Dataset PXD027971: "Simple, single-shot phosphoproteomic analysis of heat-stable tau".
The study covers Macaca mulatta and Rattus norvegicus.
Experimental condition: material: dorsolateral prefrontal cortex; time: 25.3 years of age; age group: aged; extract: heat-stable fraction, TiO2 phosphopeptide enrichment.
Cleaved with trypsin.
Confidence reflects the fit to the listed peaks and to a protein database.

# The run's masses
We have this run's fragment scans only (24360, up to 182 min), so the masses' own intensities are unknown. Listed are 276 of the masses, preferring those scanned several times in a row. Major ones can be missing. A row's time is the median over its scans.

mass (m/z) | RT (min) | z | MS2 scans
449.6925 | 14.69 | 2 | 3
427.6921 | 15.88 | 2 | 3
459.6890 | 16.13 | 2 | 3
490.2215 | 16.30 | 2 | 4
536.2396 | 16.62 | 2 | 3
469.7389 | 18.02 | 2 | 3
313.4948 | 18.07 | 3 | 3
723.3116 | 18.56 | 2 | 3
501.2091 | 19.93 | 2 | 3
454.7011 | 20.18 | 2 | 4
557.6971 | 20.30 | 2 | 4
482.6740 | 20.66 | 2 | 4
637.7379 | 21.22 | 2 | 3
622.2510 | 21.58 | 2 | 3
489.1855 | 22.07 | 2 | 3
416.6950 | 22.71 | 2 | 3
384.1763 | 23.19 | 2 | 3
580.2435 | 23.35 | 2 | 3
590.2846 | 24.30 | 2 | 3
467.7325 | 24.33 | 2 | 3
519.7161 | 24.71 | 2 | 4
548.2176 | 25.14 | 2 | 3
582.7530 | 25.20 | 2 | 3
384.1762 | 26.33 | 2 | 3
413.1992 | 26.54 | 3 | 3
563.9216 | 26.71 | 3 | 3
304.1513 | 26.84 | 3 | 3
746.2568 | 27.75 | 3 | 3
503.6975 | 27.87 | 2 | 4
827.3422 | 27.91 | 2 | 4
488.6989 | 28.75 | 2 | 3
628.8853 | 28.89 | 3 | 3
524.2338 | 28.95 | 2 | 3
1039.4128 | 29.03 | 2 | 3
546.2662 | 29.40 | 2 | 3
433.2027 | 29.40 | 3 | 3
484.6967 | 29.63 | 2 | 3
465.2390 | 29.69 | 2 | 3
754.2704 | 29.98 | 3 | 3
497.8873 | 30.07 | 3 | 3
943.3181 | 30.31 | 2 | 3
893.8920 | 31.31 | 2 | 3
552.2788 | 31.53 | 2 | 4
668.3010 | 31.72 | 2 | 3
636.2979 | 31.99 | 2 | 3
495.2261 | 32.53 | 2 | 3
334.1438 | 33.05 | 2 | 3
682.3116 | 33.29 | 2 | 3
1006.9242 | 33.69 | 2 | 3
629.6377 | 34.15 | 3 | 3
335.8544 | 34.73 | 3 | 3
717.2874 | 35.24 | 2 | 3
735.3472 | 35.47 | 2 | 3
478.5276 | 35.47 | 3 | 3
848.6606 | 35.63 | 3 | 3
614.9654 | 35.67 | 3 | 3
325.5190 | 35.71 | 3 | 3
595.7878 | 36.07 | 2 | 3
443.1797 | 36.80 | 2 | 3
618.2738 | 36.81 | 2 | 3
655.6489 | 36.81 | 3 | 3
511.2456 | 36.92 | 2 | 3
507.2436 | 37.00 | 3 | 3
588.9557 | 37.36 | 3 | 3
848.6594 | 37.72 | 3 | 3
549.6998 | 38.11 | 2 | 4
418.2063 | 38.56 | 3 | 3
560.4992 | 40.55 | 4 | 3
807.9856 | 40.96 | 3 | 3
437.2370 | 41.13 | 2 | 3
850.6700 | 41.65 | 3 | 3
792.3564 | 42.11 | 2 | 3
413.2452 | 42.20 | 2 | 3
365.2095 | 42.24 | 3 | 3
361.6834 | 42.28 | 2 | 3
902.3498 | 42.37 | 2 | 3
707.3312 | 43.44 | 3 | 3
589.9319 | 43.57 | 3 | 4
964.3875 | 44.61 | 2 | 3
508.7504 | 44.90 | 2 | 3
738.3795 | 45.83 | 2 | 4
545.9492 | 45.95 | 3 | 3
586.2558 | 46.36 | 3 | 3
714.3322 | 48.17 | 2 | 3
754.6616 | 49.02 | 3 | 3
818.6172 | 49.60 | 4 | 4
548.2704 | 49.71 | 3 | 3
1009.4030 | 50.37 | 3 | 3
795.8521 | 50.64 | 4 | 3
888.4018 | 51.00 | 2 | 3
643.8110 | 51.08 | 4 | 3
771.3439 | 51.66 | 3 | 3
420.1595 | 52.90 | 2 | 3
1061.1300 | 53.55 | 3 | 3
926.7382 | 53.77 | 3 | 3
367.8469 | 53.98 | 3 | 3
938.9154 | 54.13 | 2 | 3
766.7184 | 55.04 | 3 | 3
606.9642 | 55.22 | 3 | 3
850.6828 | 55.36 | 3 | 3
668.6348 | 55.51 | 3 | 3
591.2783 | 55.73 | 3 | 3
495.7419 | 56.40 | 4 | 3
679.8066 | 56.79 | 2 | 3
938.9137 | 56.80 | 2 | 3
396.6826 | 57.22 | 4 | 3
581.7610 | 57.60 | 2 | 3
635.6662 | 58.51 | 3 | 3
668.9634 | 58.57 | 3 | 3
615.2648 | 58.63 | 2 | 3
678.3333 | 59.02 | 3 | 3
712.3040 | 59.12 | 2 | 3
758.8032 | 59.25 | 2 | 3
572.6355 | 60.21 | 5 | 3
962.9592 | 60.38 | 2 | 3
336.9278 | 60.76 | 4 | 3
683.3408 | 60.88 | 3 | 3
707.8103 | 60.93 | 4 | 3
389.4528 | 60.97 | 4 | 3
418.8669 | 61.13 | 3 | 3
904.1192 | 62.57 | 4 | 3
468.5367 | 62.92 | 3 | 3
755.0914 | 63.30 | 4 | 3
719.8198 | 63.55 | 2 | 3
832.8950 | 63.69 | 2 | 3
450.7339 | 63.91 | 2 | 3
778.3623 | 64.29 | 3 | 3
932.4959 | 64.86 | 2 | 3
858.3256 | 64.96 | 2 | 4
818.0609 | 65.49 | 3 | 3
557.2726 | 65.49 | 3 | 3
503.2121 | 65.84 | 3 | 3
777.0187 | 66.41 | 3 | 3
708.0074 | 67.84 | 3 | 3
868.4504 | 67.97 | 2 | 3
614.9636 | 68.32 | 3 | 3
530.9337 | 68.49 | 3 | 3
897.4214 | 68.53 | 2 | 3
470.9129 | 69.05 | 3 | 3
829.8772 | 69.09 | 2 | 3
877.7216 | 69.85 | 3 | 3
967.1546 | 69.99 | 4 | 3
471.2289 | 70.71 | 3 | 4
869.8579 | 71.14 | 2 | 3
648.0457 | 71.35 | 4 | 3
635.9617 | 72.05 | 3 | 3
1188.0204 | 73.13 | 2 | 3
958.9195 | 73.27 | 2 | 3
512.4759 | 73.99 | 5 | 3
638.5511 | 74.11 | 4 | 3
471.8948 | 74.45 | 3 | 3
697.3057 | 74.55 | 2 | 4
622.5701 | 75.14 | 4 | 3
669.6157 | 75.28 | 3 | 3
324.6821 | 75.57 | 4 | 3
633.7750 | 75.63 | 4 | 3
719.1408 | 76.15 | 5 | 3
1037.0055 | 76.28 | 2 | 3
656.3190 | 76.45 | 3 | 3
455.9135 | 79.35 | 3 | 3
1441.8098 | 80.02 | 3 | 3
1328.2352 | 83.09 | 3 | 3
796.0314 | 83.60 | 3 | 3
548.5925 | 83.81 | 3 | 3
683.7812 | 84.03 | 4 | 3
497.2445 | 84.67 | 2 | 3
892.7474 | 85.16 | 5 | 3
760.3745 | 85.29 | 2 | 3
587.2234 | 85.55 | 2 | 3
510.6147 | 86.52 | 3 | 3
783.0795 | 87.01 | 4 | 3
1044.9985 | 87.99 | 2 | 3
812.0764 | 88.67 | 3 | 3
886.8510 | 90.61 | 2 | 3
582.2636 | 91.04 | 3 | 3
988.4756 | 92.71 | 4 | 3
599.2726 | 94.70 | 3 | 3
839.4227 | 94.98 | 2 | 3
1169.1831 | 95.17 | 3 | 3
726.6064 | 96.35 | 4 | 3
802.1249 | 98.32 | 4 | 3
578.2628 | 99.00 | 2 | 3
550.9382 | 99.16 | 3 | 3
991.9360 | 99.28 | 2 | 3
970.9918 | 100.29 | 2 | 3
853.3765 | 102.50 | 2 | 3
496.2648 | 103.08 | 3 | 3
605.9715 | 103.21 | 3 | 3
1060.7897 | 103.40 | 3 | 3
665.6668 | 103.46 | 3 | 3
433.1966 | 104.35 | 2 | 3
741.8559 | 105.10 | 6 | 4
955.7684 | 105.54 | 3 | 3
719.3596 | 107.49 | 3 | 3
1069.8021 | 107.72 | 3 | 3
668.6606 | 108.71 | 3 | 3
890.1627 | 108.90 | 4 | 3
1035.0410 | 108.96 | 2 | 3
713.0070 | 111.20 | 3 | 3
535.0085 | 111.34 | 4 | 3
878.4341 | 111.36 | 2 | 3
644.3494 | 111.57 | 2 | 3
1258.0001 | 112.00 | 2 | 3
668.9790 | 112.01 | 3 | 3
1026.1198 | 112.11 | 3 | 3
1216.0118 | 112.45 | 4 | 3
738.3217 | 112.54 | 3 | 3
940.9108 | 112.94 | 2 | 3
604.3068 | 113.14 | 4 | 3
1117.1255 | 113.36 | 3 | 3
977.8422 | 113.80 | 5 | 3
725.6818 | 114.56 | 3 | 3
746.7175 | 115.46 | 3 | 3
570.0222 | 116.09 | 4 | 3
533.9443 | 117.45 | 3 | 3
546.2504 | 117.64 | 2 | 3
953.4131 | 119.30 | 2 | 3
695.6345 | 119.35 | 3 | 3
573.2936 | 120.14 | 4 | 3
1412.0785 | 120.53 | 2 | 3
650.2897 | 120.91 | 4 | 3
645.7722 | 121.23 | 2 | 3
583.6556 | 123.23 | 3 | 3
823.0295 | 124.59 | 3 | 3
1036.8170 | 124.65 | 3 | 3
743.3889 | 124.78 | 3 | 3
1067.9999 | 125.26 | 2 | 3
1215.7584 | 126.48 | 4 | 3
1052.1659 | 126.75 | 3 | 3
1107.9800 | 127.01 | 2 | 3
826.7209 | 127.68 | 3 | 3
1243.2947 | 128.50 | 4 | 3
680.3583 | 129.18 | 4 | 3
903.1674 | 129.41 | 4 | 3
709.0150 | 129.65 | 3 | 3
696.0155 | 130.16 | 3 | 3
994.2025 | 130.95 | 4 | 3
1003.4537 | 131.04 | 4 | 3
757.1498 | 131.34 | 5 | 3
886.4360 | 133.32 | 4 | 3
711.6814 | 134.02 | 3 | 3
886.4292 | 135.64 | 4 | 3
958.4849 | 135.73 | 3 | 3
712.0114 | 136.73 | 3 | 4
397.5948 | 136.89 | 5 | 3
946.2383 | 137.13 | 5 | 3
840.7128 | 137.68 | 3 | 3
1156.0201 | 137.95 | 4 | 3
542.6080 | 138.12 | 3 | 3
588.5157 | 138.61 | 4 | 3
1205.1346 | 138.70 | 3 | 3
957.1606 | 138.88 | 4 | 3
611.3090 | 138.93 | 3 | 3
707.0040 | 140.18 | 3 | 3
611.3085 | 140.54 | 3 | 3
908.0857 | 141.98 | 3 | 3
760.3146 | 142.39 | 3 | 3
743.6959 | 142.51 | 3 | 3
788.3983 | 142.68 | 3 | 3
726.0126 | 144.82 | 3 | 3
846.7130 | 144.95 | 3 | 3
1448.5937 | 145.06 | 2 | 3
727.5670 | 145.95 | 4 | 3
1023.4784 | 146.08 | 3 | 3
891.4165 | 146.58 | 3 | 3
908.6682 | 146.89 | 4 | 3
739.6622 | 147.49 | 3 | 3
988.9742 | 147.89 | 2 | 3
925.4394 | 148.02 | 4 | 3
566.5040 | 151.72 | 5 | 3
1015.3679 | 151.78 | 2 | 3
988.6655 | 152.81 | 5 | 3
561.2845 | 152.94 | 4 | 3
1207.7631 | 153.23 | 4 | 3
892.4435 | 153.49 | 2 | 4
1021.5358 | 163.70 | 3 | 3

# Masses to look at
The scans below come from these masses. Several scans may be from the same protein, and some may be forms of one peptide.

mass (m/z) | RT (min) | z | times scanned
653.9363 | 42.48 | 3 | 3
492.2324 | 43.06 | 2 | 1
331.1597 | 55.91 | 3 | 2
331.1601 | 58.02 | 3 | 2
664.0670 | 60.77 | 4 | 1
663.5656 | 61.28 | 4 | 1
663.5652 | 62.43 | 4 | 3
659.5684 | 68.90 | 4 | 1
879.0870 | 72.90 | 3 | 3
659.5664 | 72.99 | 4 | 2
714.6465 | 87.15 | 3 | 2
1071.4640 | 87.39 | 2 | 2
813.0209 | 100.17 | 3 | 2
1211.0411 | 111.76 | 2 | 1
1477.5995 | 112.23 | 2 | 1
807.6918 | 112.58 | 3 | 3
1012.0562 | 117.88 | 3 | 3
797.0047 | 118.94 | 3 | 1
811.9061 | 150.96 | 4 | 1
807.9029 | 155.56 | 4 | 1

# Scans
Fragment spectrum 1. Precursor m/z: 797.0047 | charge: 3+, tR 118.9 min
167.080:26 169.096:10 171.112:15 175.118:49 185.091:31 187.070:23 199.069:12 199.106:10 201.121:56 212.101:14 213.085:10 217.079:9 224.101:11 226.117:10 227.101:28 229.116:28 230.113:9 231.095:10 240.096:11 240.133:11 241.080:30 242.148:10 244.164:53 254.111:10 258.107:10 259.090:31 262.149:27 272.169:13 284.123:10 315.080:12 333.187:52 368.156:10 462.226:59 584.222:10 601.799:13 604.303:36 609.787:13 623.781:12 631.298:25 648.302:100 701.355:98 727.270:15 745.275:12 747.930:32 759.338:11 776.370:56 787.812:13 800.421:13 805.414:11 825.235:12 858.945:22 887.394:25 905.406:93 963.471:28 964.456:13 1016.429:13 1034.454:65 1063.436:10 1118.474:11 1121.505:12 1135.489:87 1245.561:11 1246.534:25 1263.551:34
Best candidate: GLPSS(ph)ASDMSLQTEEQWEASR
Assignment confidence: long shot, 30%
Could also be: GLPSSAS(ph)DMSLQTEEQWEASR [long shot, 25%]; GLPS(ph)SASDMSLQTEEQWEASR [long shot, 25%]; GLPSSASDMS(ph)LQTEEQWEASR [long shot, 15%]
Localization is not certain.
Protein: Bassoon presynaptic cytomatrix protein (BSN, F7G7A7)
Ion assignments for the first candidate:
175.118,y(1)
262.149,y(2)
333.187,y(3)
462.226,y(4)
648.302,y(5)
776.370,y(6)
905.406,y(7)
1034.454,y(8)
1135.489,y(9)
1263.551,y(10)
171.112,b(2)
759.338,y(6)-17
887.394,y(7)-18
1016.429,y(8)-18
1118.474,y(9)-17
1245.561,y(10)-18
1246.534,y(10)-17
167.080,int(PS-18)
185.091,int(PS)
201.121,int(SL)
212.101,int(QT-18)
213.085,int(TE-18)
230.113,int(QT)
231.095,int(TE)
240.096,int(EQ-18)
241.080,int(EE-18)
242.148,int(LQ)
258.107,int(EQ)
259.090,int(EE)

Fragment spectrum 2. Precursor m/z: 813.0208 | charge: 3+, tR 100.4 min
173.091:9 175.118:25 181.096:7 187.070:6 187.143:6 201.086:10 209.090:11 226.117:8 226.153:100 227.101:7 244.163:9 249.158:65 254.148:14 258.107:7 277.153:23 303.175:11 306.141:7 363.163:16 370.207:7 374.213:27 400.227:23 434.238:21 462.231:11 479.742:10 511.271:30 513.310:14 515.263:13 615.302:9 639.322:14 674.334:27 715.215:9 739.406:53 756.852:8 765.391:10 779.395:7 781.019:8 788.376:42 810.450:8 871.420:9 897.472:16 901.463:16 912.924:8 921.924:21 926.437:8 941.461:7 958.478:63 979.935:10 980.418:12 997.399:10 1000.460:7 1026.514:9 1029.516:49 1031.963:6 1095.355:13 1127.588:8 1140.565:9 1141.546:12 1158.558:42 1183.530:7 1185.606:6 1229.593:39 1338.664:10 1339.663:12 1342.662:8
Best candidate: LYSSM(ox)S(ph)DTNLAEAGLNYHAQR
Assignment confidence: toss-up, 55%
Could also be: LYSS(ph)M(ox)SDTNLAEAGLNYHAQR [long shot, 20%]; LYS(ph)SM(ox)SDTNLAEAGLNYHAQR [long shot, 20%]
Localization is not certain.
Protein: Bassoon presynaptic cytomatrix protein (BSN, F7G7A7)
Ion assignments for the first candidate:
175.118,y(1)
303.175,y(2)
374.213,y(3)
511.271,y(4)
674.334,y(5)
788.376,y(6)
901.463,y(7)
958.478,y(8)
479.742,y(8)^2
1029.516,y(9)
515.263,y(9)^2
1158.558,y(10)
1229.593,y(11)
615.302,y(11)^2
779.395,y(14)^2
277.153,b(2)
1095.355,b(9)
941.461,y(8)-17
1141.546,y(10)-17
871.420,y(16)-98^2
1031.963,y(19)-98^2
997.399,b(9)-98
249.158,a(2)
173.091,int(AE-28)
201.086,int(AE)
258.107,int(EAG)

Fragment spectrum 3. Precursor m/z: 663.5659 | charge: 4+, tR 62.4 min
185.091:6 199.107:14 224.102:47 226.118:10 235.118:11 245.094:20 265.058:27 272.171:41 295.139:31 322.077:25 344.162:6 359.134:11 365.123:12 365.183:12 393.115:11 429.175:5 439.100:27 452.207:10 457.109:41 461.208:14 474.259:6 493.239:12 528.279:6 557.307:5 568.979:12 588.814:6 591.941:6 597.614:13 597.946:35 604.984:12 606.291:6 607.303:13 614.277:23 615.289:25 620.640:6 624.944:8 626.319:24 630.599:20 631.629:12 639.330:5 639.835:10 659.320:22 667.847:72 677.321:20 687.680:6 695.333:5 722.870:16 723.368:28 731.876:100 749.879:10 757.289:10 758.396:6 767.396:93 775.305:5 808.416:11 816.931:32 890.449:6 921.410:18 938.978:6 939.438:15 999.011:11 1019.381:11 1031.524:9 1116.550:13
Best candidate: S(ph)PGAPTPSPM(ox)VAQGTQTPHRPSTPR
Assignment confidence: near certain, 98%
Protein: Bassoon presynaptic cytomatrix protein (BSN, F7G7A7)
Ion assignments:
272.171,y(2)
557.307,y(5)
474.259,y(8)^2
588.814,y(10)^2
639.330,y(11)^2
667.847,y(12)^2
731.876,y(13)^2
767.396,y(14)^2
816.931,y(15)^2
890.449,y(16)^2
938.978,y(17)^2
626.319,y(17)^3
687.680,y(19)^3
265.058,b(2)
322.077,b(3)
393.115,b(4)
775.305,b(8)
1019.381,b(10)
1031.524,y(9)-17
722.870,y(13)-18^2
723.368,y(13)-17^2
758.396,y(14)-18^2
808.416,y(15)-17^2
224.102,b(3)-98
295.139,b(4)-98
493.239,b(6)-98
677.321,b(8)-98
757.289,b(8)-18
921.410,b(10)-98
365.123,a(4)
185.091,int(PS)
199.107,int(PT)
226.118,int(PGA)
235.118,int(PH)
245.094,int(PM(ox))
344.162,int(PM(ox)V)

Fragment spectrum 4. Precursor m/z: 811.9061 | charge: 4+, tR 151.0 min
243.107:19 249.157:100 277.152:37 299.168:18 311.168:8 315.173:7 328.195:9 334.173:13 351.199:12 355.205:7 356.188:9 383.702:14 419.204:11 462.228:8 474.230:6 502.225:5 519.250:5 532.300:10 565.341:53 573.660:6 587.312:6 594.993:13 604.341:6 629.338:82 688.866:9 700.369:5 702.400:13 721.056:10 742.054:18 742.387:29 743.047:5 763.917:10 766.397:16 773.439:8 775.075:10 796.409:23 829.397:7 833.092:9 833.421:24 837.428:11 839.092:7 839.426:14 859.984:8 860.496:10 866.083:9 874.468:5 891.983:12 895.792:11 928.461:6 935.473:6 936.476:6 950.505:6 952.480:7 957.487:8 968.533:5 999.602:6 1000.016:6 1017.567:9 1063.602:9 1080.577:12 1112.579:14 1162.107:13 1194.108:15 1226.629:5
Best candidate: YLGQGLQYGS(ph)VTDLRHPTDLLAHPLPM(ox)R
Assignment confidence: very likely, 90%
Could also be: YLGQGLQYGSVT(ph)DLRHPTDLLAHPLPM(ox)R [long shot, 10%]
Localization is not certain.
Protein: Bassoon presynaptic cytomatrix protein (BSN, F7G7A7)
Ion assignments for the first candidate:
419.204,y(3)
629.338,y(5)
315.173,y(5)^2
766.397,y(6)
383.702,y(6)^2
837.428,y(7)
950.505,y(8)
1063.602,y(9)
532.300,y(9)^2
355.205,y(9)^3
688.866,y(12)^2
891.983,y(15)^2
594.993,y(15)^3
1000.016,y(17)^2
928.461,y(24)^3
277.152,b(2)
334.173,b(3)
462.228,b(4)
519.250,b(5)
565.341,y(5)-64
702.400,y(6)-64
773.439,y(7)-64
999.602,y(9)-64
859.984,y(15)-64^2
1112.579,y(20)-98^2
1194.108,y(21)-98^2
502.225,b(5)-17
742.387,b(7)-18
249.157,a(2)
243.107,int(GQG)
299.168,int(LGQ)
356.188,int(LGQG)

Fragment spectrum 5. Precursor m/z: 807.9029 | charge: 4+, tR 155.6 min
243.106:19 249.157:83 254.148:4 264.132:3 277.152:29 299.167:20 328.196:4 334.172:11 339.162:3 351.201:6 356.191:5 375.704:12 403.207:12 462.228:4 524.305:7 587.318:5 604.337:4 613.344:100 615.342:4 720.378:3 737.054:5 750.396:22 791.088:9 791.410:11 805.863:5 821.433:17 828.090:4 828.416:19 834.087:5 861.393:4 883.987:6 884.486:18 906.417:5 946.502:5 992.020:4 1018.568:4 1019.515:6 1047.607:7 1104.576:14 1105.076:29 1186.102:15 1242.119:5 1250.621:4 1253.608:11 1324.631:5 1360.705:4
Relative to scan 4, this peptide measures about 16.01 Da lighter. Shared peaks include scan 4's b(2), b(3) and b(4). Shifted by that mass, divided by the ion's charge: that scan's y(6) to 750.396, y(6)^2 to 375.704, y(7) to 821.433, y(9) to 1047.607, y(9)^2 to 524.305.
Best candidate: YLGQGLQYGS(ph)VTDLRHPTDLLAHPLPMR
Assignment confidence: very likely, 85%
Protein: Bassoon presynaptic cytomatrix protein (BSN, F7G7A7)
Ion assignments:
403.207,y(3)
613.344,y(5)
750.396,y(6)
375.704,y(6)^2
821.433,y(7)
1047.607,y(9)
524.305,y(9)^2
883.987,y(15)^2
992.020,y(17)^2
277.152,b(2)
334.172,b(3)
462.228,b(4)
1104.576,y(20)-98^2
1186.102,y(21)-98^2
906.417,b(8)-17
249.157,a(2)
243.106,int(GQG)
299.167,int(LGQ)
356.191,int(LGQG)
1105.076,y(20)-98^2 13C

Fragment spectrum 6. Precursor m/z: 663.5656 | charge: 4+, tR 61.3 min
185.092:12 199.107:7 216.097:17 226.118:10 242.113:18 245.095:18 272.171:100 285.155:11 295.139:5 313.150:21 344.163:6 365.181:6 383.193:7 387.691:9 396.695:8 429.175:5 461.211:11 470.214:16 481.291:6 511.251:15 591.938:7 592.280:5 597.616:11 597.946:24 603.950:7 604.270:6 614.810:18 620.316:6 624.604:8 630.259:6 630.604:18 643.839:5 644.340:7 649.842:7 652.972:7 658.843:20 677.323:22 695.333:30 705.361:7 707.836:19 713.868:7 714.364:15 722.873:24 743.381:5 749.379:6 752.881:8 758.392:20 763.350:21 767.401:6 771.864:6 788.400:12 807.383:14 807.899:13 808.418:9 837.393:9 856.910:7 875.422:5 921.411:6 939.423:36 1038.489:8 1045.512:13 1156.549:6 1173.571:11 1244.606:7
Best candidate: SPGAPTPSPM(ox)VAQGTQTPHRPST(ph)PR
Assignment confidence: toss-up, 50%
Could also be: SPGAPTPSPM(ox)VAQGTQT(ph)PHRPSTPR [long shot, 25%]; SPGAPTPSPM(ox)VAQGTQTPHRPS(ph)TPR [long shot, 10%]; SPGAPTPSPM(ox)VAQGT(ph)QTPHRPSTPR [long shot, 5%]
Localization is not certain.
Protein: Bassoon presynaptic cytomatrix protein (BSN, F7G7A7)
Ion assignments for the first candidate:
272.171,y(2)
707.836,y(12)^2
771.864,y(13)^2
807.383,y(14)^2
856.910,y(15)^2
652.972,y(17)^3
185.092,b(2)
242.113,b(3)
313.150,b(4)
511.251,b(6)
695.333,b(8)
939.423,b(10)
1038.489,b(11)
658.843,y(12)-98^2
722.873,y(13)-98^2
763.350,y(13)-17^2
758.392,y(14)-98^2
295.139,b(4)-18
677.323,b(8)-18
875.422,b(10)-64
921.411,b(10)-18
285.155,a(4)
199.107,int(PT)
226.118,int(PGA)
245.095,int(PM(ox))
344.163,int(PM(ox)V)
383.193,int(PTPS)

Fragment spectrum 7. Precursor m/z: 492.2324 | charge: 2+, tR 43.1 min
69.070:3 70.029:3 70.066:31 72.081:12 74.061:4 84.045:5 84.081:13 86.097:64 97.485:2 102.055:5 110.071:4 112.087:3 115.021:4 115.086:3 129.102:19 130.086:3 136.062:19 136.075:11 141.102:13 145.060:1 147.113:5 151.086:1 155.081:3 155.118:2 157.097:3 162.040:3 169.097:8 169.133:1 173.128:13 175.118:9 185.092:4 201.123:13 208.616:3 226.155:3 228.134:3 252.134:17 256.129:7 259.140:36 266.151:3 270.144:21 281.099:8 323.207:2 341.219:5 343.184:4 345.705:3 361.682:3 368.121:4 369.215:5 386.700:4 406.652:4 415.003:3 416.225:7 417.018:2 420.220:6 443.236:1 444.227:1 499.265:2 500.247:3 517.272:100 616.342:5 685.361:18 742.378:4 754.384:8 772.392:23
Best candidate: ISS(ph)VPGTSR
Assignment confidence: near certain, 99%
Protein: Bassoon presynaptic cytomatrix protein (BSN, F7G7A7)
Ion assignments:
175.118,y(1)
420.220,y(4)
517.272,y(5)
259.140,y(5)^2
616.342,y(6)
201.123,b(2)
368.121,b(3)
499.265,y(5)-18
500.247,y(5)-17
685.361,y(7)-98
343.184,y(7)-98^2
772.392,y(8)-98
386.700,y(8)-98^2
270.144,b(3)-98
369.215,b(4)-98
173.128,a(2)
155.081,int(PG)
256.129,int(PGT)
70.066,imm P
72.081,imm V
74.061,imm T
86.097,imm L/I
112.087,imm R-17

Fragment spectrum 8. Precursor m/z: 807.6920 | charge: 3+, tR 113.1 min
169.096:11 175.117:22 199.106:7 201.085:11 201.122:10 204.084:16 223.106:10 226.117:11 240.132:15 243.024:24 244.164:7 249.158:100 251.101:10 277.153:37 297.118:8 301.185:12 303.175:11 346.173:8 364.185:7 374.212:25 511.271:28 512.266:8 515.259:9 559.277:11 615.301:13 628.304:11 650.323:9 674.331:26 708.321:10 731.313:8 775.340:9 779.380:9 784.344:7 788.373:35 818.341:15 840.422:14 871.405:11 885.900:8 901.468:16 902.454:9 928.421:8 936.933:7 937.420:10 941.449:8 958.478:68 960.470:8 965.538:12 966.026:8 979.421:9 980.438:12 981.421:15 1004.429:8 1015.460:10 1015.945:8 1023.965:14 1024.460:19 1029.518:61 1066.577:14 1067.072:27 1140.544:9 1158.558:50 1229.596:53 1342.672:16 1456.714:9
Best candidate: LYSSMS(ph)DTNLAEAGLNYHAQR
Assignment confidence: very likely, 95%
Protein: Bassoon presynaptic cytomatrix protein (BSN, F7G7A7)
Ion assignments:
175.117,y(1)
303.175,y(2)
374.212,y(3)
511.271,y(4)
674.331,y(5)
788.373,y(6)
901.468,y(7)
958.478,y(8)
1029.518,y(9)
515.259,y(9)^2
1158.558,y(10)
1229.596,y(11)
615.301,y(11)^2
1342.672,y(12)
1456.714,y(13)
779.380,y(14)^2
277.153,b(2)
364.185,b(3)
941.449,y(8)-17
1140.544,y(10)-18
871.405,y(16)-98^2
936.933,y(17)-98^2
980.438,y(18)-98^2
1023.965,y(19)-98^2
346.173,b(3)-18
249.158,a(2)
201.085,int(AE)
223.106,int(YS-28)
251.101,int(YS)
1024.460,y(19)-98^2 13C

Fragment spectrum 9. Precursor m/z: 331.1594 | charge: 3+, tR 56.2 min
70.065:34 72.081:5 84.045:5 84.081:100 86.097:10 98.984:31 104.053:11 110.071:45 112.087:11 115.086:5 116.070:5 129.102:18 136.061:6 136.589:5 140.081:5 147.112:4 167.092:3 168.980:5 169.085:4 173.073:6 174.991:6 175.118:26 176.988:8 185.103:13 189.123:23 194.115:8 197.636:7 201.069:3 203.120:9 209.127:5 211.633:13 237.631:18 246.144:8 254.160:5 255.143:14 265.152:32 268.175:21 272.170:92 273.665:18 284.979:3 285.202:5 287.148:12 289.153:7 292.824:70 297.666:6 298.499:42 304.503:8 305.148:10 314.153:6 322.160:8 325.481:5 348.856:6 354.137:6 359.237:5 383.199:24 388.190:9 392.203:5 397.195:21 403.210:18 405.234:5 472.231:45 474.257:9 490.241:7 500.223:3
Best candidate: KRHS(ph)MPR
Assignment confidence: near certain, 99%
Protein: Bassoon presynaptic cytomatrix protein (BSN, F7G7A7)
Ion assignments:
175.118,y(1)
272.170,y(2)
136.589,y(2)^2
403.210,y(3)
354.137,y(5)^2
285.202,b(2)
211.633,b(3)^2
254.160,y(2)-18
255.143,y(2)-17
472.231,y(4)-98
305.148,y(5)-98^2
383.199,y(6)-98^2
268.175,b(2)-17
405.234,b(3)-17
203.120,b(3)-17^2
246.144,b(4)-98^2
298.499,parent-98^3
325.481,parent-17^3
70.065,imm P
84.081,imm K-17
104.053,imm M
110.071,imm H
112.087,imm R-17

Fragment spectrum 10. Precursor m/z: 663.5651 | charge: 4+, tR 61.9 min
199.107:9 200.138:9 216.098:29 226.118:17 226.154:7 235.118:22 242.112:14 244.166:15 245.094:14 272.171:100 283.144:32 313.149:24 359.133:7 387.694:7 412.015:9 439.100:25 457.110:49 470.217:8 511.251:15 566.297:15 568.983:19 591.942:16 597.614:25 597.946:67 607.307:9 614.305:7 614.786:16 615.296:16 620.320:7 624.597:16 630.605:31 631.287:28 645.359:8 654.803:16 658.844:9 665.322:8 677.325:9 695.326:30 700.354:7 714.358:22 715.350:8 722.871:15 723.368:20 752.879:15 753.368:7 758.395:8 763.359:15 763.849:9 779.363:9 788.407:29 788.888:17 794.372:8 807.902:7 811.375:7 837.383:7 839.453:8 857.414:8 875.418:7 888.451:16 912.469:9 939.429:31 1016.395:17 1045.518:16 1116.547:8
Best candidate: SPGAPTPSPM(ox)VAQGTQTPHRPST(ph)PR
Assignment confidence: toss-up, 45%
Could also be: SPGAPTPSPM(ox)VAQGTQT(ph)PHRPSTPR [long shot, 25%]; SPGAPTPSPM(ox)VAQGTQTPHRPS(ph)TPR [long shot, 10%]; SPGAPTPSPM(ox)VAQGT(ph)QTPHRPSTPR [long shot, 10%]
Localization is not certain.
Protein: Bassoon presynaptic cytomatrix protein (BSN, F7G7A7)
Ion assignments for the first candidate:
272.171,y(2)
242.112,b(3)
313.149,b(4)
511.251,b(6)
695.326,b(8)
939.429,b(10)
658.844,y(12)-98^2
722.871,y(13)-98^2
763.359,y(13)-17^2
758.395,y(14)-98^2
677.325,b(8)-18
875.418,b(10)-64
226.118,int(PGA)
723.368,y(13)-98^2 13C

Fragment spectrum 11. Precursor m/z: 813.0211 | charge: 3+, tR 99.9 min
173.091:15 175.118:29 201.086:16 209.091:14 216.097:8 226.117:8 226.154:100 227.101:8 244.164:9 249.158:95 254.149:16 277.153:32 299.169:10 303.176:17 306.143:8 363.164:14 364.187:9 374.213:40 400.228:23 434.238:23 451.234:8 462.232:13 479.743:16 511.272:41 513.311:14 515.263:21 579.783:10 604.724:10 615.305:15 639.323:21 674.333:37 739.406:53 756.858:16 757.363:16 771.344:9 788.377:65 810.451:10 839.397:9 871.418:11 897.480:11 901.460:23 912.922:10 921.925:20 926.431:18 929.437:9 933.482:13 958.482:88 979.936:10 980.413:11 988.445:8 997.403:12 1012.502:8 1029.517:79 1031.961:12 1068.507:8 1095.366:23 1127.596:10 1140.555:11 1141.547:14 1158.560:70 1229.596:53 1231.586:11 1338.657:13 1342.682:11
Compared with scan 8, the neutral mass is about 15.99 Da heavier. The peaks in common include scan 8's y(7), y(8), y(9), y(9)^2, y(10), y(11), y(11)^2 and y(12).
Best candidate: LYSSM(ox)S(ph)DTNLAEAGLNYHAQR
Assignment confidence: likely, 75%
Could also be: LYSSM(ox)SDT(ph)NLAEAGLNYHAQR [long shot, 15%]; LYSS(ph)M(ox)SDTNLAEAGLNYHAQR [long shot, 10%]
Localization is not certain.
Protein: Bassoon presynaptic cytomatrix protein (BSN, F7G7A7)
Ion assignments for the first candidate:
175.118,y(1)
303.176,y(2)
374.213,y(3)
511.272,y(4)
674.333,y(5)
788.377,y(6)
901.460,y(7)
451.234,y(7)^2
958.482,y(8)
479.743,y(8)^2
1029.517,y(9)
515.263,y(9)^2
1158.560,y(10)
579.783,y(10)^2
1229.596,y(11)
615.305,y(11)^2
1342.682,y(12)
277.153,b(2)
364.187,b(3)
1095.366,b(9)
771.344,y(6)-17
1140.555,y(10)-18
871.418,y(16)-98^2
988.445,y(18)-98^2
1031.961,y(19)-98^2
249.158,a(2)
173.091,int(AE-28)
201.086,int(AE)
216.097,int(TN)
299.169,int(NLA)

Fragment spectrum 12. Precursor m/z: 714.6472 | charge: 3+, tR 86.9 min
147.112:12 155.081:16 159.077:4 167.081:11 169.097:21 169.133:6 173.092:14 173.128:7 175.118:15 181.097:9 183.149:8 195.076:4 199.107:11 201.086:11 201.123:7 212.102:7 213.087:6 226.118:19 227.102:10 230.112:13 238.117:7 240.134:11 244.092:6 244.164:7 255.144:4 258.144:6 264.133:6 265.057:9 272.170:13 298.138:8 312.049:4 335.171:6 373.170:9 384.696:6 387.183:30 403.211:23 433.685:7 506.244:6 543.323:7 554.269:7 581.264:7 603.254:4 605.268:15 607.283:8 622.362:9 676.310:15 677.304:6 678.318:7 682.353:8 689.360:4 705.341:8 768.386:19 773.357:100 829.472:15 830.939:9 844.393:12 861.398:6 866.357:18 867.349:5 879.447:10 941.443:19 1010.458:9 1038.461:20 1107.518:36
Best candidate: ATAEFSTQTPS(ph)PAPASDMPR
Assignment confidence: near certain, 99%
Protein: Bassoon presynaptic cytomatrix protein (BSN, F7G7A7)
Ion assignments:
175.118,y(1)
272.170,y(2)
403.211,y(3)
605.268,y(5)
676.310,y(6)
773.357,y(7)
387.183,y(7)^2
844.393,y(8)
941.443,y(9)
603.254,y(11)^2
173.092,b(2)
373.170,b(4)
255.144,y(2)-17
1010.458,y(10)-98
1107.518,y(11)-98
554.269,y(11)-98^2
155.081,b(2)-18
226.118,b(3)-18
159.077,int(AS)
169.097,int(PA)
181.097,int(TP-18)
199.107,int(TP)
201.086,int(AE)
212.102,int(TQ-18)
230.112,int(TQ)
240.134,int(APA)
265.057,int(PS(ph))

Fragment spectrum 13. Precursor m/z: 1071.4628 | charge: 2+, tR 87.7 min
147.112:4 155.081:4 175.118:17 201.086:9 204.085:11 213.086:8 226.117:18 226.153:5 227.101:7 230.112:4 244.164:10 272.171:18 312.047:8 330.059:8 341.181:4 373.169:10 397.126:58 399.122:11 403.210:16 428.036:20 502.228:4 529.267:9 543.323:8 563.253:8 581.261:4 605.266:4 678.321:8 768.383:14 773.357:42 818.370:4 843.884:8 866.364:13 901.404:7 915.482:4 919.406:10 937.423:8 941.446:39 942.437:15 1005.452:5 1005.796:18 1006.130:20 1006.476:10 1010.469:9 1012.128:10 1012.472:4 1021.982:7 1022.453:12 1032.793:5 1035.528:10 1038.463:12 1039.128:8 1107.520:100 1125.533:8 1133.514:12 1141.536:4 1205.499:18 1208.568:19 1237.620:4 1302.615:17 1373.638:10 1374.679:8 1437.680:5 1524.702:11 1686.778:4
The same neutral mass as scan 12, at another charge. Recurring here: scan 12's b(4), y(1), y(2), y(3), y(5), y(7) and y(9).
Best candidate: ATAEFSTQTPS(ph)PAPASDMPR
Assignment confidence: near certain, 99%
Protein: Bassoon presynaptic cytomatrix protein (BSN, F7G7A7)
Ion assignments:
175.118,y(1)
272.171,y(2)
403.210,y(3)
605.266,y(5)
773.357,y(7)
941.446,y(9)
1205.499,y(11)
373.169,b(4)
937.423,b(9)
1010.469,y(10)-98
1107.520,y(11)-98
1208.568,y(12)-98
1437.680,y(14)-98
1524.702,y(15)-98
155.081,b(2)-18
226.117,b(3)-18
502.228,b(5)-18
818.370,b(8)-18
919.406,b(9)-18
201.086,int(AE)
230.112,int(TQ)

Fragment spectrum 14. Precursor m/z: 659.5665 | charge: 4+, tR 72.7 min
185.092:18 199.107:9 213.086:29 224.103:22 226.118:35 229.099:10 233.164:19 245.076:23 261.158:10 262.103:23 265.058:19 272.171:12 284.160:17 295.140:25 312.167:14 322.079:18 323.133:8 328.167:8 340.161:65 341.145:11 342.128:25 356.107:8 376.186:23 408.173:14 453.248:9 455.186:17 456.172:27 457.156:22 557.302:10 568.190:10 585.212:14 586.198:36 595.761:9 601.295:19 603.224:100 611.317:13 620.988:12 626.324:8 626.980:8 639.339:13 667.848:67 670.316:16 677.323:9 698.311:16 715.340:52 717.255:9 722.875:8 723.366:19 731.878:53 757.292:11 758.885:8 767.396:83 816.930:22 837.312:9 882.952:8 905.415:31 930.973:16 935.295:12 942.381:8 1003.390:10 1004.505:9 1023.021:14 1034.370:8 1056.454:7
Relative to scan 3, this peptide measures about 16.00 Da lighter. Recurring here: that scan's b(3), y(2), y(5), y(11)^2, y(12)^2, y(13)^2, y(14)^2 and y(15)^2. Shifted by that mass, divided by the ion's charge: scan 3's b(10) to 1003.390, y(17)^2 to 930.973, y(17)^3 to 620.988.
Best candidate: S(ph)PGAPTPSPMVAQGTQTPHRPSTPR
Assignment confidence: very likely, 90%
Could also be: SPGAPT(ph)PSPMVAQGTQTPHRPSTPR [long shot, 10%]
Localization is not certain.
Protein: Bassoon presynaptic cytomatrix protein (BSN, F7G7A7)
Ion assignments for the first candidate:
272.171,y(2)
557.302,y(5)
284.160,y(7)^3
639.339,y(11)^2
667.848,y(12)^2
731.878,y(13)^2
767.396,y(14)^2
816.930,y(15)^2
930.973,y(17)^2
620.988,y(17)^3
1023.021,y(19)^2
265.058,b(2)
322.079,b(3)
1003.390,b(10)
722.875,y(13)-18^2
723.366,y(13)-17^2
758.885,y(14)-17^2
224.103,b(3)-98
295.140,b(4)-98
677.323,b(8)-98
757.292,b(8)-18
905.415,b(10)-98
226.118,int(PGA)
328.167,int(PMV)

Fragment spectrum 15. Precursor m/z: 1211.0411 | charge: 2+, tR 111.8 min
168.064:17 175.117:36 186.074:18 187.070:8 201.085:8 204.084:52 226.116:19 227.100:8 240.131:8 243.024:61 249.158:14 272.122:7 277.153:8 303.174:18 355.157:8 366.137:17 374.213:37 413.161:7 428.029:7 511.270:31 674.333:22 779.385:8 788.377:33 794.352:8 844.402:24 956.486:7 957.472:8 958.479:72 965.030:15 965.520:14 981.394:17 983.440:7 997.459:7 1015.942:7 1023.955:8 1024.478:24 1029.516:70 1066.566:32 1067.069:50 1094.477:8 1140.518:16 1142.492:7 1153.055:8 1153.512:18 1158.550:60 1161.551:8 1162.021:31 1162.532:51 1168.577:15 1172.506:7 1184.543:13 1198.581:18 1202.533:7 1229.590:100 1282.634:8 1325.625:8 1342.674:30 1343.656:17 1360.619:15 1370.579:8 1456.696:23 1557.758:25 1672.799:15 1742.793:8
Same neutral mass as scan 8, in a different charge state. A modification may sit on another residue here, which would move the fragments between the two sites. Recurring here: that scan's y(5), y(6), y(8), y(9), y(10), y(11), y(12) and y(14)^2.
Best candidate: LYS(ph)SMSDTNLAEAGLNYHAQR
Assignment confidence: toss-up, 55%
Could also be: LYSS(ph)MSDTNLAEAGLNYHAQR [long shot, 25%]; LYSSMS(ph)DTNLAEAGLNYHAQR [long shot, 10%]
Localization is not certain.
Protein: Bassoon presynaptic cytomatrix protein (BSN, F7G7A7)
Ion assignments for the first candidate:
175.117,y(1)
303.174,y(2)
374.213,y(3)
511.270,y(4)
674.333,y(5)
788.377,y(6)
958.479,y(8)
1029.516,y(9)
1158.550,y(10)
1229.590,y(11)
1342.674,y(12)
1557.758,y(14)
779.385,y(14)^2
1672.799,y(15)
277.153,b(2)
1742.793,y(16)-17
1023.955,y(19)-98^2
981.394,b(9)-98
1094.477,b(10)-98
249.158,a(2)
1162.021,parent-98^2
201.085,int(AE)
272.122,int(AEA)
1162.532,parent-98^2 13C

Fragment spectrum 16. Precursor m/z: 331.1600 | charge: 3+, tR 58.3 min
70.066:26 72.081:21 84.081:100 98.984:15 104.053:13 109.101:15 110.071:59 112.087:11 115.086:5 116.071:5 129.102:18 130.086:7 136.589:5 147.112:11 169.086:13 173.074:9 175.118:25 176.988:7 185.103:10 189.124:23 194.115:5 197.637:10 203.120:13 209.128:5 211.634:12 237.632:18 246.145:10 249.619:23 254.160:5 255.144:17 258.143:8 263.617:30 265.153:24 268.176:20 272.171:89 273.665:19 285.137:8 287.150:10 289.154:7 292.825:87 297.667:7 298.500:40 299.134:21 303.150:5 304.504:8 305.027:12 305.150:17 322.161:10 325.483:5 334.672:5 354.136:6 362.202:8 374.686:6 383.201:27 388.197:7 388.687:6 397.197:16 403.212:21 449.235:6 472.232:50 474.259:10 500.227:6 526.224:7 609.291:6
The same precursor as scan 9, but 2 min later. Shared peaks include scan 9's b(3)^2, y(1), y(2), y(2)^2, y(3) and y(5)^2.
Best candidate: KRHS(ph)MPR
Assignment confidence: near certain, 99%
Protein: Bassoon presynaptic cytomatrix protein (BSN, F7G7A7)
Ion assignments:
175.118,y(1)
272.171,y(2)
136.589,y(2)^2
403.212,y(3)
354.136,y(5)^2
211.634,b(3)^2
254.160,y(2)-18
255.144,y(2)-17
472.232,y(4)-98
609.291,y(5)-98
305.150,y(5)-98^2
383.201,y(6)-98^2
268.176,b(2)-17
203.120,b(3)-17^2
246.145,b(4)-98^2
298.500,parent-98^3
325.483,parent-17^3
70.066,imm P
84.081,imm K-17
104.053,imm M
110.071,imm H
112.087,imm R-17

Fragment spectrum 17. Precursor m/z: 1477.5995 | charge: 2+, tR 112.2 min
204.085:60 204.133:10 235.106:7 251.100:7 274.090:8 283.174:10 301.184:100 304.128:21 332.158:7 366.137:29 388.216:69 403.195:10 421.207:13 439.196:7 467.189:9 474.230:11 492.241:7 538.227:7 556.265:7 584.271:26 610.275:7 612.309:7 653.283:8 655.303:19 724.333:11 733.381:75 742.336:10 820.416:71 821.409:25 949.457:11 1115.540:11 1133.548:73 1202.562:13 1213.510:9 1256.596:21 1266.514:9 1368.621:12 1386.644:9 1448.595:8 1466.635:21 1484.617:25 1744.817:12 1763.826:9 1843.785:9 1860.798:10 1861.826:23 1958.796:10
Best candidate: AYSYVASS(ph)SPPLS(ph)PSS(ph)PSESPTFSPGK
Assignment confidence: very likely, 85%
Could also be: AYSYVASSS(ph)PPLS(ph)PS(ph)SPSESPTFSPGK [long shot, 10%]
Localization is not certain.
Protein: Bassoon presynaptic cytomatrix protein (BSN, F7G7A7)
Ion assignments for the first candidate:
204.133,y(2)
301.184,y(3)
388.216,y(4)
733.381,y(7)
820.416,y(8)
949.457,y(9)
1133.548,y(11)
1484.617,y(14)
1958.796,y(18)
235.106,b(2)
584.271,b(5)
655.303,b(6)
742.336,b(7)
283.174,y(3)-18
1115.540,y(11)-18
1202.562,y(12)-98
1386.644,y(14)-98
304.128,b(3)-18
467.189,b(4)-18
724.333,b(7)-18
251.100,int(YS)
332.158,int(FSP)
421.207,int(SYVA)

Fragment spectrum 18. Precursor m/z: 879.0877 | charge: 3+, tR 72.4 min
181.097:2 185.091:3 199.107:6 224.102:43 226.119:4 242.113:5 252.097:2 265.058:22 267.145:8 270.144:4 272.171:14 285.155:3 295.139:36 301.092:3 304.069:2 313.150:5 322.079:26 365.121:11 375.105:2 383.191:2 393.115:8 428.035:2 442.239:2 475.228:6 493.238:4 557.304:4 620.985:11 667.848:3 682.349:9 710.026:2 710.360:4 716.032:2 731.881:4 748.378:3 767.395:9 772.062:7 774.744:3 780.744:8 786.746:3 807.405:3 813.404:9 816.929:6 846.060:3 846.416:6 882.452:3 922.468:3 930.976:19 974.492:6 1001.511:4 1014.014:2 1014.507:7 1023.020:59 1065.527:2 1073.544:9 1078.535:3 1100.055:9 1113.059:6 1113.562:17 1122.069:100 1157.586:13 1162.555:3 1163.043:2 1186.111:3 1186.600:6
Same neutral mass as scan 14, at another charge and at about the same time. The peaks in common include that scan's y(2), y(5), y(12)^2, y(13)^2, y(14)^2, y(15)^2, y(17)^2 and y(19)^2.
Best candidate: S(ph)PGAPTPSPMVAQGTQTPHRPSTPR
Assignment confidence: near certain, 99%
Protein: Bassoon presynaptic cytomatrix protein (BSN, F7G7A7)
Ion assignments:
272.171,y(2)
557.304,y(5)
667.848,y(12)^2
731.881,y(13)^2
767.395,y(14)^2
816.929,y(15)^2
882.452,y(16)^2
930.976,y(17)^2
974.492,y(18)^2
1023.020,y(19)^2
1073.544,y(20)^2
1122.069,y(21)^2
1157.586,y(22)^2
772.062,y(22)^3
265.058,b(2)
322.079,b(3)
393.115,b(4)
442.239,y(4)-18
922.468,y(17)-17^2
1014.014,y(19)-18^2
1014.507,y(19)-17^2
1113.059,y(21)-18^2
1113.562,y(21)-17^2
224.102,b(3)-98
304.069,b(3)-18
295.139,b(4)-98
375.105,b(4)-18
493.238,b(6)-98
365.121,a(4)
181.097,int(PT-18)
185.091,int(PS)
199.107,int(PT)
226.119,int(PGA)
270.144,int(APT)
383.191,int(PTPS)

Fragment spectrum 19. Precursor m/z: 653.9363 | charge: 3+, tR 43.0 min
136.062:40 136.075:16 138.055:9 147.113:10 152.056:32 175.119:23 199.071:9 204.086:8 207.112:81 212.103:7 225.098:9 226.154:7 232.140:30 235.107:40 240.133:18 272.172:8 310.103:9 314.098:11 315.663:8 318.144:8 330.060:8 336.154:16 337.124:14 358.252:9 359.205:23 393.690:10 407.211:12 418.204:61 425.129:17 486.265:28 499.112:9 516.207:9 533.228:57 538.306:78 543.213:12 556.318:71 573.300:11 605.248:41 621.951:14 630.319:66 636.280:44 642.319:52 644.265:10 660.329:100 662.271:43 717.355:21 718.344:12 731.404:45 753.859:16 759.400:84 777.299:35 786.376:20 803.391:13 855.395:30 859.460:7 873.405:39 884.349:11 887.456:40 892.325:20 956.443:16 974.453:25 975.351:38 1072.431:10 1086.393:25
Best candidate: RITDSSVQT(ph)DDEDGEGR
Assignment confidence: near certain, 99%
Protein: Bassoon presynaptic cytomatrix protein (BSN, F7G7A7)
Ion assignments:
175.119,y(1)
232.140,y(2)
418.204,y(4)
533.228,y(5)
662.271,y(6)
777.299,y(7)
892.325,y(8)
486.265,b(4)
573.300,b(5)
660.329,b(6)
759.400,b(7)
887.456,b(8)
516.207,y(5)-17
644.265,y(6)-18
642.319,b(6)-18
731.404,a(7)
859.460,a(8)

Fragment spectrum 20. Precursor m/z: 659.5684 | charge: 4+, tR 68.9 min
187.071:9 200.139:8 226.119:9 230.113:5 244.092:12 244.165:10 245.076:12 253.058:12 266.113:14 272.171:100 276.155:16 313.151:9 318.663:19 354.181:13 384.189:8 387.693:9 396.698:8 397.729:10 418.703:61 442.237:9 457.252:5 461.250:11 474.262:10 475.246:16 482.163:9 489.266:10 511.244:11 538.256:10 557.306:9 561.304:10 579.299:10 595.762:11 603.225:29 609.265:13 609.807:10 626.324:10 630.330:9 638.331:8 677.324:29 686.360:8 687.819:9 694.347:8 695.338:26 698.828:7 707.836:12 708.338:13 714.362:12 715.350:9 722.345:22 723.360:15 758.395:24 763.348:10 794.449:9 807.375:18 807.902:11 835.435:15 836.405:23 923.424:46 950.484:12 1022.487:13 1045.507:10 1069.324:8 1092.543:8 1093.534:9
Against scan 3, this peptide measures about 15.99 Da lighter. Recurring here: that scan's y(2), y(5) and y(8)^2.
Best candidate: SPGAPTPSPMVAQGTQT(ph)PHRPSTPR
Assignment confidence: likely, 70%
Could also be: SPGAPTPSPMVAQGT(ph)QTPHRPSTPR [long shot, 20%]
Localization is not certain.
Protein: Bassoon presynaptic cytomatrix protein (BSN, F7G7A7)
Ion assignments for the first candidate:
272.171,y(2)
557.306,y(5)
474.262,y(8)^2
707.836,y(12)^2
807.375,y(14)^2
313.151,b(4)
511.244,b(6)
695.338,b(8)
923.424,b(10)
1022.487,b(11)
1093.534,b(12)
442.237,y(4)-18
630.330,y(11)-98^2
698.828,y(12)-18^2
763.348,y(13)-17^2
758.395,y(14)-98^2
677.324,b(8)-18
226.119,int(PGA)
708.338,y(12)^2 13C

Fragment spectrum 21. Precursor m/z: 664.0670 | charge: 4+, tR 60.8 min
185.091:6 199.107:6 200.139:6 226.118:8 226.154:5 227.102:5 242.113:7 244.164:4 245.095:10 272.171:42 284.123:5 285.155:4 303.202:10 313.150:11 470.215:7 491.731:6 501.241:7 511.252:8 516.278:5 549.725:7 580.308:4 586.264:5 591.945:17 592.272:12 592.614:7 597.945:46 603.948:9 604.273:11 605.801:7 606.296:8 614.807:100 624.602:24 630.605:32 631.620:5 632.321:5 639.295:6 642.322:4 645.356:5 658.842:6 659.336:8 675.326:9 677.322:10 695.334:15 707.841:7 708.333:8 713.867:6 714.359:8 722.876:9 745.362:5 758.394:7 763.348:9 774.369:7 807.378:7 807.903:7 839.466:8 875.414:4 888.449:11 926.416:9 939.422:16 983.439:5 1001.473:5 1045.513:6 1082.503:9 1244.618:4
Best candidate: SPGAPTPSPM(ox)VAQGTQTPHRPST(ph)PR isolated at M+2
Assignment confidence: toss-up, 45%
Could also be: SPGAPTPSPM(ox)VAQGTQT(ph)PHRPSTPR isolated at M+2 [long shot, 25%]; SPGAPTPSPM(ox)VAQGTQTPHRPS(ph)TPR isolated at M+2 [long shot, 10%]; SPGAPTPSPM(ox)VAQGT(ph)QTPHRPSTPR isolated at M+2 [long shot, 5%]
Localization is not certain.
Protein: Bassoon presynaptic cytomatrix protein (BSN, F7G7A7)
Ion assignments for the first candidate:
272.171,y(2)
807.378,y(14)^2
185.091,b(2)
242.113,b(3)
313.150,b(4)
511.252,b(6)
695.334,b(8)
939.422,b(10)
658.842,y(12)-98^2
722.876,y(13)-98^2
763.348,y(13)-17^2
758.394,y(14)-98^2
677.322,b(8)-18
774.369,b(9)-18
285.155,a(4)
226.118,int(PGA)

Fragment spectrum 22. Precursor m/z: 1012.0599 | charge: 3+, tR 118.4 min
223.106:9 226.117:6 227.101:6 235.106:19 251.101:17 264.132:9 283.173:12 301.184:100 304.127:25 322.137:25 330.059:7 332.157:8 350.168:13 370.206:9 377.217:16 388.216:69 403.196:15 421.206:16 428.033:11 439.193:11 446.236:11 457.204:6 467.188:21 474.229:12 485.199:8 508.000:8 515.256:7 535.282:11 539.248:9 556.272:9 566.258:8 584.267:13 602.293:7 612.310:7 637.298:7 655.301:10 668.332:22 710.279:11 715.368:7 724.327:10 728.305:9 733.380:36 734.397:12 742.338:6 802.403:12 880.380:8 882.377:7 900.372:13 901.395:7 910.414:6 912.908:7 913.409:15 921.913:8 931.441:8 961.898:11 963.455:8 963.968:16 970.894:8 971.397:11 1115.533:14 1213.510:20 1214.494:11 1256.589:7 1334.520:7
Relative to scan 17, the neutral mass is about 79.97 Da heavier. Recurring here: scan 17's b(2), b(5), b(6), b(7), y(3), y(4) and y(7). Shifted by that mass: that scan's y(8) to 900.372, y(11) to 1213.510.
Best candidate: AYSYVASSS(ph)PPLS(ph)PSS(ph)PSES(ph)PTFSPGK
Assignment confidence: toss-up, 55%
Could also be: AYSYVASSS(ph)PPLS(ph)PS(ph)SPSES(ph)PTFSPGK [long shot, 10%]; AYSYVASSS(ph)PPLSPS(ph)S(ph)PSES(ph)PTFSPGK [long shot, 10%]; AYSYVASS(ph)SPPLS(ph)PSS(ph)PSES(ph)PTFSPGK [long shot, 10%]
Localization is not certain.
Protein: Bassoon presynaptic cytomatrix protein (BSN, F7G7A7)
Ion assignments for the first candidate:
301.184,y(3)
388.216,y(4)
535.282,y(5)
733.380,y(7)
900.372,y(8)
1213.510,y(11)
235.106,b(2)
322.137,b(3)
485.199,b(4)
584.267,b(5)
655.301,b(6)
742.338,b(7)
283.173,y(3)-18
370.206,y(4)-18
715.368,y(7)-18
802.403,y(8)-98
882.377,y(8)-18
931.441,y(9)-98
1115.533,y(11)-98
970.894,y(18)-98^2
304.127,b(3)-18
467.188,b(4)-18
566.258,b(5)-18
637.298,b(6)-18
724.327,b(7)-18
457.204,a(4)
556.272,a(5)
223.106,int(YS-28)
251.101,int(YS)
332.157,int(FSP)
350.168,int(SYV)
421.206,int(SYVA)
971.397,y(18)-98^2 13C

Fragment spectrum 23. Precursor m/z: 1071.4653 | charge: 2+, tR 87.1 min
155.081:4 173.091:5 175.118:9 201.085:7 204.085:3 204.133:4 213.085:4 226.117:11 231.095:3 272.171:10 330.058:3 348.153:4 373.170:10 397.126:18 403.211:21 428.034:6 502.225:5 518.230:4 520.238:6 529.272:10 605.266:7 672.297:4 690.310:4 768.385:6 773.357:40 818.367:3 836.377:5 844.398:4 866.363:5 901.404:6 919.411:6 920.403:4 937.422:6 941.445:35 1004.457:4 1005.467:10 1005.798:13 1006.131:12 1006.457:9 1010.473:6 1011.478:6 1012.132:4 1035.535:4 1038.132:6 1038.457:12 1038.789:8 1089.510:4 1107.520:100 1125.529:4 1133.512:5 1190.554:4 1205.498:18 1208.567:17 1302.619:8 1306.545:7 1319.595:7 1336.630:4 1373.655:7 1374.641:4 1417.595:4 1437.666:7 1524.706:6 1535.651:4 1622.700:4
The same neutral mass as scan 12, at another charge and at about the same time. The peaks in common include scan 12's b(4), y(1), y(2), y(3), y(5), y(7), y(8) and y(9).
Best candidate: ATAEFSTQTPS(ph)PAPASDMPR
Assignment confidence: near certain, 99%
Protein: Bassoon presynaptic cytomatrix protein (BSN, F7G7A7)
Ion assignments:
175.118,y(1)
272.171,y(2)
403.211,y(3)
605.266,y(5)
773.357,y(7)
844.398,y(8)
941.445,y(9)
1205.498,y(11)
1306.545,y(12)
1535.651,y(14)
173.091,b(2)
373.170,b(4)
520.238,b(5)
836.377,b(8)
937.422,b(9)
1010.473,y(10)-98
1107.520,y(11)-98
1208.567,y(12)-98
1336.630,y(13)-98
1437.666,y(14)-98
1524.706,y(15)-98
155.081,b(2)-18
226.117,b(3)-18
502.225,b(5)-18
690.310,b(7)-18
818.367,b(8)-18
919.411,b(9)-18
920.403,b(9)-17
201.085,int(AE)
348.153,int(AEF)
1011.478,y(10)-98 13C

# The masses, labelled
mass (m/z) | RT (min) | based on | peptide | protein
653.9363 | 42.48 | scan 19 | RITDSSVQT(ph)DDEDGEGR | BSN
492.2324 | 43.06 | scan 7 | ISS(ph)VPGTSR | BSN
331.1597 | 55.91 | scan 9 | KRHS(ph)MPR | BSN
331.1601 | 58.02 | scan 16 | KRHS(ph)MPR | BSN
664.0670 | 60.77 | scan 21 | SPGAPTPSPM(ox)VAQGTQTPHRPST(ph)PR isolated at M+2 (site uncertain) | BSN
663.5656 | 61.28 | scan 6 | SPGAPTPSPM(ox)VAQGTQTPHRPST(ph)PR (site uncertain) | BSN
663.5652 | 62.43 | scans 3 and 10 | S(ph)PGAPTPSPM(ox)VAQGTQTPHRPSTPR | BSN
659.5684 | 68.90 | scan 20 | SPGAPTPSPMVAQGTQT(ph)PHRPSTPR (site uncertain) | BSN
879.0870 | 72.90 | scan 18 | S(ph)PGAPTPSPMVAQGTQTPHRPSTPR | BSN
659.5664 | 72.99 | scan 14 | S(ph)PGAPTPSPMVAQGTQTPHRPSTPR (site uncertain) | BSN
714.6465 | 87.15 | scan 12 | ATAEFSTQTPS(ph)PAPASDMPR | BSN
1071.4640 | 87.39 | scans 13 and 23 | ATAEFSTQTPS(ph)PAPASDMPR | BSN
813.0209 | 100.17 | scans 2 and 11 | LYSSM(ox)S(ph)DTNLAEAGLNYHAQR (site uncertain) | BSN
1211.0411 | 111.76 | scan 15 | LYS(ph)SMSDTNLAEAGLNYHAQR (site uncertain) | BSN
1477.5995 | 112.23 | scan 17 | AYSYVASS(ph)SPPLS(ph)PSS(ph)PSESPTFSPGK (site uncertain) | BSN
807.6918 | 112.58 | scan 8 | LYSSMS(ph)DTNLAEAGLNYHAQR | BSN
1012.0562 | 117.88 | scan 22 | AYSYVASSS(ph)PPLS(ph)PSS(ph)PSES(ph)PTFSPGK (site uncertain) | BSN
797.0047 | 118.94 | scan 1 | GLPSS(ph)ASDMSLQTEEQWEASR (site uncertain) | BSN
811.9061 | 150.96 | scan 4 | YLGQGLQYGS(ph)VTDLRHPTDLLAHPLPM(ox)R (site uncertain) | BSN
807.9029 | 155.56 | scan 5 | YLGQGLQYGS(ph)VTDLRHPTDLLAHPLPMR | BSN

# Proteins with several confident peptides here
- Scans 1, 2, 3, 4, 5, 6, 7, 8, 9, 10, 11, 12, 13, 14, 15, 16, 17, 18, 19, 20, 21, 22 and 23: 9 peptides of Bassoon presynaptic cytomatrix protein (BSN, F7G7A7). These scans cover residues 1249-1275, 1280-1324, 1425-1433, 1762-1782, 1814-1841, 2312-2332, 2337-2343 and 2361-2377 of its 3722 residues.